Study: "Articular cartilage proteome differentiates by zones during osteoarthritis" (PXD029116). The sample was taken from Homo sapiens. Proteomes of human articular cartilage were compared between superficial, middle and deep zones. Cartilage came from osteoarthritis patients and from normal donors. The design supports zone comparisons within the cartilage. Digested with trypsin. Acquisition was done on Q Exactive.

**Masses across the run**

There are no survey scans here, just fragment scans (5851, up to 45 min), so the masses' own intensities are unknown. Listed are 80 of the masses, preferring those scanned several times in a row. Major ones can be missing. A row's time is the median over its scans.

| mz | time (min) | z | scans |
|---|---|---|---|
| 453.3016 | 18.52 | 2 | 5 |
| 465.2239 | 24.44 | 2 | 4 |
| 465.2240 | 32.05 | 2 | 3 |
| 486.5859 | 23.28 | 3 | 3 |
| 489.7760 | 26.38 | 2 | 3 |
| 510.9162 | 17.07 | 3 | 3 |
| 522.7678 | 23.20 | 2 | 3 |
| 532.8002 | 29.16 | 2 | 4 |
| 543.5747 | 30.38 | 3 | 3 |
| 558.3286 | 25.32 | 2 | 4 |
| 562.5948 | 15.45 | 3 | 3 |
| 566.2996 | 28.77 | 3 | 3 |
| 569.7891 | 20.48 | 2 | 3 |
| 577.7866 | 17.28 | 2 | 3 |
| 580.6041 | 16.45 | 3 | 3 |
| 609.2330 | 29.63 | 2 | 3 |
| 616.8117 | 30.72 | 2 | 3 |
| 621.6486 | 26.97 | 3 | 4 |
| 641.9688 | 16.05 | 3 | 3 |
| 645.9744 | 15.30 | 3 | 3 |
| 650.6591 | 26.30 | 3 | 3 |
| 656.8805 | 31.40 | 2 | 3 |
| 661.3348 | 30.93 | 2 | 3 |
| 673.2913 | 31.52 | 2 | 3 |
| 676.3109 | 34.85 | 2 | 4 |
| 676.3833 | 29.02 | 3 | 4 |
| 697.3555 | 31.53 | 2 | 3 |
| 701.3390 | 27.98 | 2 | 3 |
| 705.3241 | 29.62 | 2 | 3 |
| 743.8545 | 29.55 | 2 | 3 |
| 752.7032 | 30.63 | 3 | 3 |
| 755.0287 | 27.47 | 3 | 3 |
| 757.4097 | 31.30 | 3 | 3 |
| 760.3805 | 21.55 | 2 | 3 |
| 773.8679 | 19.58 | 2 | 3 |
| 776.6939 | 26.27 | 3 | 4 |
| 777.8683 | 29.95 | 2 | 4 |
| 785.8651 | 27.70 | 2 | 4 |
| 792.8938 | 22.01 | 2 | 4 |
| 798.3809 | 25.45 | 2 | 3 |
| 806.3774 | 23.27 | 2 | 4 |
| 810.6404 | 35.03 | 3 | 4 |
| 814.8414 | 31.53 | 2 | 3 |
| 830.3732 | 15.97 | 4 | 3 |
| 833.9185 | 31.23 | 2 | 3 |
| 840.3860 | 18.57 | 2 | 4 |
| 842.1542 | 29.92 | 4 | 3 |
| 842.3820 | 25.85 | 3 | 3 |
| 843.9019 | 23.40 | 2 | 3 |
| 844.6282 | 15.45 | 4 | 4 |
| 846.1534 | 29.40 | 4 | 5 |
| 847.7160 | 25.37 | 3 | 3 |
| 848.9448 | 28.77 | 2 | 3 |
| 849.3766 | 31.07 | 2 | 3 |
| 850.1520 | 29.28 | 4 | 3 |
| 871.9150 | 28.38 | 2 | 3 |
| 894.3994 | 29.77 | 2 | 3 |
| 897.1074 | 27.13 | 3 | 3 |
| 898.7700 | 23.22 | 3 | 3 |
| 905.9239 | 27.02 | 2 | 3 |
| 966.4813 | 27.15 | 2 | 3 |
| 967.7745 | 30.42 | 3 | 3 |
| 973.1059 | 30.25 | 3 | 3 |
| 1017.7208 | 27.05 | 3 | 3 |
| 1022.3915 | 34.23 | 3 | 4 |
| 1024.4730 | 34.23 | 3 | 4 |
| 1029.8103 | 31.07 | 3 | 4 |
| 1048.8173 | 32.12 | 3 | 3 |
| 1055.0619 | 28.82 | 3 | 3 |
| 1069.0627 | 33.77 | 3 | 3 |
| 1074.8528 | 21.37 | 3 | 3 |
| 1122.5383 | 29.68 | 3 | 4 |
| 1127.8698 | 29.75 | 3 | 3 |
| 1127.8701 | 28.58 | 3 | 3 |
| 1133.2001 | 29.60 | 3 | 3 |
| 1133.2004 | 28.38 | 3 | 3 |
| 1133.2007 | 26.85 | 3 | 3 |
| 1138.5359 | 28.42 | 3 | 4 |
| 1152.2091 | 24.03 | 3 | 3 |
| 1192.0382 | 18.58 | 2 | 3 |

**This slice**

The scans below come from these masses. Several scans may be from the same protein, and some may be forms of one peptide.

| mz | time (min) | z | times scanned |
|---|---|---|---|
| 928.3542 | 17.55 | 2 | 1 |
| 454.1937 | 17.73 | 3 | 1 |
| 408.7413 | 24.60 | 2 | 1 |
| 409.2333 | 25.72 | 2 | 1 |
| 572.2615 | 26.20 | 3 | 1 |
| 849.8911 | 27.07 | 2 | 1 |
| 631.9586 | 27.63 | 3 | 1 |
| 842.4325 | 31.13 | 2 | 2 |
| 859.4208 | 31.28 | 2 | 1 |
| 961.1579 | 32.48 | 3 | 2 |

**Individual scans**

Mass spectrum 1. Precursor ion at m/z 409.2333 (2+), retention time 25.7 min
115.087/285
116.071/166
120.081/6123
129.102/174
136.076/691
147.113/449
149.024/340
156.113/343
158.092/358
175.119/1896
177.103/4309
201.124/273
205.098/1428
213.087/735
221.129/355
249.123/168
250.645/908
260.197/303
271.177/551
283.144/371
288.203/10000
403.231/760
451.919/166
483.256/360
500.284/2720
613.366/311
Possible identities:
- GFIPN(+0.98)IR: confident
Protein: Fibrillin-1 (FBN1, P35555) (or a close relative)
Peak annotations:
mz,ion
120.081,Imm-F
158.092,y1-17
175.119,y1
177.103,a2
205.098,b2
213.087,internal PN(+0.98)
250.645,y4^2
271.177,y2-17
288.203,y2
403.231,y3
483.256,y4-17
500.284,y4
613.366,y5

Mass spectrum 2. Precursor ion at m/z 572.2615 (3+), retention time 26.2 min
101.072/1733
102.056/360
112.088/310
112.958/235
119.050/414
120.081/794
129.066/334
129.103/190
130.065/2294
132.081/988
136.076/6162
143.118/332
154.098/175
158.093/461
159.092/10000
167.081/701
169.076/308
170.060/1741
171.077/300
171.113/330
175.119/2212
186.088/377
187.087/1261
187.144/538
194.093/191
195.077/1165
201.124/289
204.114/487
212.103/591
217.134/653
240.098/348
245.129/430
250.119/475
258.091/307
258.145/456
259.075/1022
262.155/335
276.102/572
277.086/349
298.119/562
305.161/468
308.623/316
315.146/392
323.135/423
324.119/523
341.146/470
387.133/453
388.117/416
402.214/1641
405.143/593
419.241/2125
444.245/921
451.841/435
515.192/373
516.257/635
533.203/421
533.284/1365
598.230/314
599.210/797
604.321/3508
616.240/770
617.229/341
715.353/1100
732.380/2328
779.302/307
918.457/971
Possible identities:
- QM(+15.99)EQTYWQANPFR: confident
Protein: Cartilage oligomeric matrix protein (COMP, P49747)
Peak annotations:
mz,ion
101.072,a1
102.056,Imm-E
112.088,Imm-R-17
120.081,Imm-F
136.076,Imm-Y
158.093,y1-17
159.092,Imm-W
175.119,y1
186.088,internal AN
212.103,b2-64
217.134,internal PF-28
245.129,internal PF
258.091,b2-18
259.075,b2-17
276.102,b2
277.086,internal M(+15.99)E
305.161,y2-17
315.146,internal WQ
341.146,b3-64
387.133,b3-18
388.117,b3-17
402.214,y3-17
405.143,b3
419.241,y3
515.192,b4-18
516.257,y4-17
533.203,b4
533.284,y4
604.321,y5
616.240,b5-18
617.229,b5-17
715.353,y6-17
732.380,y6
779.302,b6-18
918.457,y7

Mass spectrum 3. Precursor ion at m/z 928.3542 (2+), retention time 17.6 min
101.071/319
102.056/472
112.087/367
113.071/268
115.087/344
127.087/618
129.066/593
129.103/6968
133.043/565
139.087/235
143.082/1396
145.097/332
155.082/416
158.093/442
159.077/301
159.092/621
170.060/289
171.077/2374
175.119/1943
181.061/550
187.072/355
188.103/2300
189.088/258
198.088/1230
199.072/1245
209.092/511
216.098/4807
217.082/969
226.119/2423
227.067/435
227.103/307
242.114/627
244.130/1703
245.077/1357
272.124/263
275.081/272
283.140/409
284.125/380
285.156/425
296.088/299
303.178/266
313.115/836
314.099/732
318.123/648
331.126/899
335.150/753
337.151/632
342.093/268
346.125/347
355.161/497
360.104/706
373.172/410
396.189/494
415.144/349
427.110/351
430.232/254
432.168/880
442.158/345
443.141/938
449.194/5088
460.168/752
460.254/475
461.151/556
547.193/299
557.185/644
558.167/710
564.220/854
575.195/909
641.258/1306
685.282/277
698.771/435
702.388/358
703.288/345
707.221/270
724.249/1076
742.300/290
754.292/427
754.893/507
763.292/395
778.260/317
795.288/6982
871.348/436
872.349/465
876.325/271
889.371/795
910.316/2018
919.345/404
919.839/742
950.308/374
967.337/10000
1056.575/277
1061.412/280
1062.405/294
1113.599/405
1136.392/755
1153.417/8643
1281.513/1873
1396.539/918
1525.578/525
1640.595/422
Possible identities:
- NTDEDKWGDAC(+57.02)DNC(+57.02)R: confident
Protein: Cartilage oligomeric matrix protein (COMP, P49747)
Peak annotations:
mz,ion
102.056,Imm-E
112.087,Imm-R-17
133.043,Imm-C(cam)
158.093,y1-17
159.077,internal DA-28
159.092,Imm-W
175.119,y1
187.072,internal DA
188.103,a2
189.088,internal TD-28
198.088,b2-18
199.072,b2-17
216.098,b2
217.082,internal TD
227.067,internal DE-18
244.130,internal DK
245.077,internal DE
275.081,internal NC(+57.02)
313.115,b3-18
314.099,b3-17
318.123,y2-17
331.126,b3
335.150,y2
342.093,internal DED-18
346.125,internal TDE
355.161,internal EDK-18
360.104,internal DED
373.172,internal EDK
432.168,y3-17
442.158,b4-18
443.141,b4-17
449.194,y3
460.168,b4
461.151,internal TDED
547.193,y4-17
557.185,b5-18
558.167,b5-17
564.220,y4
575.195,b5
641.258,y10^2
685.282,b6-18
698.771,y11^2
703.288,b6
707.221,y5-17
724.249,y5
754.292,y12-18^2
763.292,y12^2
778.260,y6-17
795.288,y6
872.349,b7-17
889.371,b7
910.316,y7
919.345,parent-18^2
919.839,parent-17^2
950.308,y8-17
967.337,y8
1061.412,b9
1136.392,y9-17
1153.417,y9
1281.513,y10
1396.539,y11
1525.578,y12
1640.595,y13

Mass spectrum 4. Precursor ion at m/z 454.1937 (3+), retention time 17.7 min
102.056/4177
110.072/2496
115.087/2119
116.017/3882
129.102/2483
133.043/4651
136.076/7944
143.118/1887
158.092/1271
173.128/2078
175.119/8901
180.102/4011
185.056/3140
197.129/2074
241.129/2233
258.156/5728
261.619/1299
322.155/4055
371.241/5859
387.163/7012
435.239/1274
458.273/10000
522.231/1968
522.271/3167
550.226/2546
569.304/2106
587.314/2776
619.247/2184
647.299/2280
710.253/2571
Possible identities:
- DDRYC(+57.02)ESIM(+15.99)R: confident
Protein: Angiogenin (ANG, P03950)
Peak annotations:
mz,ion
102.056,Imm-E
133.043,Imm-C(cam)
136.076,Imm-Y
158.092,y1-17
175.119,y1
258.156,y2-64
322.155,y2
371.241,y3-64
387.163,b3
435.239,y3
458.273,y4-64
522.231,a4
522.271,y4
550.226,b4
587.314,y5-64
710.253,b5

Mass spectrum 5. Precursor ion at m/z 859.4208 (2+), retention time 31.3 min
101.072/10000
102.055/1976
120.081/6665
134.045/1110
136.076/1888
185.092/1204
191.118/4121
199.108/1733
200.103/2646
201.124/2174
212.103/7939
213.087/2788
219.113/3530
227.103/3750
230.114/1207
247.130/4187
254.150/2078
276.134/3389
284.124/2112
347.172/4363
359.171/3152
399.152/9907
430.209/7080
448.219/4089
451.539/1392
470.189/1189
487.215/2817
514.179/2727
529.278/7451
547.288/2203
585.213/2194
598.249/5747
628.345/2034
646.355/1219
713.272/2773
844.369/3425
Possible identities:
- AFQTVVLDPEGDAQID: confident
Protein: Cartilage oligomeric matrix protein (COMP, P49747)
Peak annotations:
mz,ion
101.072,Imm-Q
102.055,Imm-E
120.081,Imm-F
134.045,y1
185.092,internal DP-28
191.118,a2
199.108,internal PE-28
200.103,internal AQ
201.124,internal TV
212.103,internal QT-18
213.087,internal DP
219.113,b2
227.103,internal PE
230.114,internal QT
247.130,y2
276.134,internal FQ
284.124,internal PEG
347.172,b3
399.152,internal DPEG
430.209,b4-18
448.219,b4
470.189,internal PEGDA
529.278,b5-18
547.288,b5
598.249,internal PEGDAQ
628.345,b6-18
646.355,b6
844.369,y8

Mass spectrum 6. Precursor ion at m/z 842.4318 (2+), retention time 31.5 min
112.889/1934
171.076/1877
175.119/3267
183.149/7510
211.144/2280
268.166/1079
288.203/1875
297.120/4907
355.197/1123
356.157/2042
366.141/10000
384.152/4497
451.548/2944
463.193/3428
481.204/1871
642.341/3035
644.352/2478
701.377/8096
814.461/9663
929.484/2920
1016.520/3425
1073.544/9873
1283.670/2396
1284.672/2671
Possible identities:
- QGQSPLGSDLGPQMLR: confident
Protein: Cartilage oligomeric matrix protein (COMP, P49747)
Peak annotations:
mz,ion
175.119,y1
183.149,internal PL-28
211.144,internal PL
268.166,internal PLG
288.203,y2
297.120,b3-17
355.197,internal SPLG
384.152,b4-17
481.204,b5-17
642.341,y12^2
644.352,y5
701.377,y6
814.461,y7
929.484,y8
1016.520,y9
1073.544,y10
1283.670,y12
1284.672,y12 isotope

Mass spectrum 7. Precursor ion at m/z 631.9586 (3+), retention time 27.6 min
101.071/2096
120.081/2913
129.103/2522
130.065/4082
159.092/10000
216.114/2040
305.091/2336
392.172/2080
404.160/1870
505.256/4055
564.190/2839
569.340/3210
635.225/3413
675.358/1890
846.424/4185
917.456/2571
Possible identities:
- (+57.02)-SC(+57.02)VC(+57.02)AVGWAGNGILC(+57.02)GR: probable
Protein: Cartilage oligomeric matrix protein (COMP, P49747)
Peak annotations:
mz,ion
159.092,Imm-W
305.091,b2
392.172,y3
404.160,b3
505.256,y4
564.190,b4
635.225,b5
675.358,y6
846.424,y8
917.456,y9

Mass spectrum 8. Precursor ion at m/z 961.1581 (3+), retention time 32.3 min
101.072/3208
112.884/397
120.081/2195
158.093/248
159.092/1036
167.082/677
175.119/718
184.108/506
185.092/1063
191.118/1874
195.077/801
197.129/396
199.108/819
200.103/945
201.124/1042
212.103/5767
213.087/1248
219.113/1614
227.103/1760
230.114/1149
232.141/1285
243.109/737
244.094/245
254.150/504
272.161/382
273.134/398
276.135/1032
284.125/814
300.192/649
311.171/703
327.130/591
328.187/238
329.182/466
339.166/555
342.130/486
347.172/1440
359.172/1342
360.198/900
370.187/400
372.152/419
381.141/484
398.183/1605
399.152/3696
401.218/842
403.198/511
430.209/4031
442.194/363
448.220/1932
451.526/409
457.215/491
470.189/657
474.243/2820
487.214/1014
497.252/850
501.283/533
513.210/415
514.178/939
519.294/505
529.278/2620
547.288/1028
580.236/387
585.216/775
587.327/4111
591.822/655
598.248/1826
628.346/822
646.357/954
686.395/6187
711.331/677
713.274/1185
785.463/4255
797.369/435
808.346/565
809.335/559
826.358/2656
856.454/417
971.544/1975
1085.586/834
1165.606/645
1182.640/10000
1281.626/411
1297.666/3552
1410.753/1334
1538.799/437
Relative to scan 5, this peptide measures about 1163.63 Da heavier. The peaks in common include that scan's b2, b3, b4, b5 and b6. Shifted by that mass: scan 5's y1 to 1297.666 (y11 here), y2 to 1410.753 (y12 here).
Possible identities:
- AFQTVVLDPEGDAQIDPNWVVLNQGR: confident
Protein: Cartilage oligomeric matrix protein (COMP, P49747)
Peak annotations:
mz,ion
101.072,Imm-Q
120.081,Imm-F
158.093,y1-17
159.092,Imm-W
175.119,y1
184.108,internal PN-28
185.092,internal DP-28
191.118,a2
199.108,internal PE-28
200.103,internal AQ
201.124,internal TV
212.103,internal PN
213.087,internal DP
219.113,b2
227.103,internal PE
230.114,internal QT
232.141,y2
243.109,internal NQ
244.094,internal GDA
276.135,internal FQ
284.125,internal PEG
300.192,internal TVV
311.171,internal QTV-18
327.130,internal DPN
328.187,internal VLD
329.182,internal QTV
342.130,internal DPE
347.172,b3
360.198,y3
372.152,internal GDAQ
398.183,internal PNW
399.152,internal DPEG
430.209,b4-18
448.220,b4
457.215,y4-17
470.189,internal PEGDA
474.243,y4
497.252,internal PNWV
513.210,internal DPNW
519.294,a5
529.278,b5-18
547.288,b5
587.327,y5
591.822,y10^2
598.248,internal PEGDAQ
628.346,b6-18
646.357,b6
686.395,y6
785.463,y7
856.454,b8-18
971.544,y8
1085.586,y9
1165.606,y10-17
1182.640,y10
1297.666,y11
1410.753,y12
1538.799,y13

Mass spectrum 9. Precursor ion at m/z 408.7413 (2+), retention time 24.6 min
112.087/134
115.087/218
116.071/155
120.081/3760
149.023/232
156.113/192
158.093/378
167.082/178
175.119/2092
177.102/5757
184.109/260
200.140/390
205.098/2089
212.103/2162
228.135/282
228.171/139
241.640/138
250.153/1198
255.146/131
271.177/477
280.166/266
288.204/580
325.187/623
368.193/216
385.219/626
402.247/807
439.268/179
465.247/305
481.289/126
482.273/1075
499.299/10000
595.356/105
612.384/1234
Relative to scan 1, this peptide measures about 0.98 Da lighter. Recurring here: that scan's b2, y1 and y2. Shifted by that mass, divided by the ion's charge: scan 1's y3 to 402.247, y4 to 499.299, y4^2 to 250.153, y5 to 612.384.
Possible identities:
- GFIPNIR: confident
Protein: Fibrillin-1 (FBN1, P35555) (or a close relative)
Peak annotations:
mz,ion
112.087,Imm-R-17
120.081,Imm-F
158.093,y1-17
175.119,y1
177.102,a2
184.109,internal PN-28
200.140,internal NI-28
205.098,b2
212.103,internal PN
228.135,internal NI
241.640,y4-17^2
250.153,y4^2
271.177,y2-17
288.204,y2
325.187,internal IPN
385.219,y3-17
402.247,y3
481.289,y4-18
482.273,y4-17
499.299,y4
595.356,y5-17
612.384,y5

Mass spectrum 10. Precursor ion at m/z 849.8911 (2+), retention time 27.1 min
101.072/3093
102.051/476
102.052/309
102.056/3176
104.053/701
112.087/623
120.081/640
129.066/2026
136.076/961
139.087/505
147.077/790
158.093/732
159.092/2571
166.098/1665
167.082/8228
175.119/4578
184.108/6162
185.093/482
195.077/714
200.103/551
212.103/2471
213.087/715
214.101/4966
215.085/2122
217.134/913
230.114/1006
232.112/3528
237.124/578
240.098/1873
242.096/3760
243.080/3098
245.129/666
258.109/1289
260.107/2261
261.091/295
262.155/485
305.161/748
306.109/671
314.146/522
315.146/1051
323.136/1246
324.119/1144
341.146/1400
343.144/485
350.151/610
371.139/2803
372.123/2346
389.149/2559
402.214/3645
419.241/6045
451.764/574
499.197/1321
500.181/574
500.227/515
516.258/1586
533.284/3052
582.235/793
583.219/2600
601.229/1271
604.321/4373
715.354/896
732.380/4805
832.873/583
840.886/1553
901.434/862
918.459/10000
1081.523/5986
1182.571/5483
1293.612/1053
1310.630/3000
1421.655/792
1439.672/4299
Against scan 2, this peptide measures about 16.00 Da lighter. The peaks in common include scan 2's y1, y3, y4, y5, y6 and y7. Moved by the same mass: scan 2's b2 to 260.107, b3 to 389.149.
Possible identities:
- QMEQTYWQANPFR: confident
Protein: Cartilage oligomeric matrix protein (COMP, P49747)
Peak annotations:
mz,ion
101.072,a1
102.056,Imm-E
104.053,Imm-M
112.087,Imm-R-17
120.081,Imm-F
136.076,Imm-Y
158.093,y1-17
159.092,Imm-W
175.119,y1
184.108,internal NP-28
200.103,internal QA
212.103,internal NP
217.134,internal PF-28
230.114,internal QT
232.112,a2
240.098,internal EQ-18
242.096,b2-18
243.080,b2-17
245.129,internal PF
258.109,internal EQ
260.107,b2
261.091,internal ME
305.161,y2-17
314.146,internal QAN
315.146,internal WQ
350.151,internal YW
371.139,b3-18
372.123,b3-17
389.149,b3
402.214,y3-17
419.241,y3
499.197,b4-18
500.181,b4-17
500.227,internal WQAN
516.258,y4-17
533.284,y4
601.229,b5-17
604.321,y5
715.354,y6-17
732.380,y6
840.886,parent-18^2
901.434,y7-17
918.459,y7
1081.523,y8
1182.571,y9
1293.612,y10-17
1310.630,y10
1421.655,y11-18
1439.672,y11

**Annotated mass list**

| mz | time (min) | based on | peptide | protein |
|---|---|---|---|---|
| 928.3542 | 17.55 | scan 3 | NTDEDKWGDAC(+57.02)DNC(+57.02)R | COMP |
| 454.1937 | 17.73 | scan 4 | DDRYC(+57.02)ESIM(+15.99)R | ANG |
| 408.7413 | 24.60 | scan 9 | GFIPNIR | FBN1 (or a close relative) |
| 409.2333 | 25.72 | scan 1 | GFIPN(+0.98)IR | FBN1 (or a close relative) |
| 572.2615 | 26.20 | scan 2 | QM(+15.99)EQTYWQANPFR | COMP |
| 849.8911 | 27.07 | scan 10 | QMEQTYWQANPFR | COMP |
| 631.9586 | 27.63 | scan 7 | (+57.02)-SC(+57.02)VC(+57.02)AVGWAGNGILC(+57.02)GR | COMP |
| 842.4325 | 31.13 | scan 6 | QGQSPLGSDLGPQMLR | COMP |
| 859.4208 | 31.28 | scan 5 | AFQTVVLDPEGDAQID | COMP |
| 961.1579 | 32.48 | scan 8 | AFQTVVLDPEGDAQIDPNWVVLNQGR | COMP |

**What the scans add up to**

- Scans 2, 3, 5, 6, 7, 8 and 10: 6 peptides of Cartilage oligomeric matrix protein (COMP, P49747). These scans cover residues 21-36, 252-268, 338-352, 533-558 and 616-628 of its 757 residues.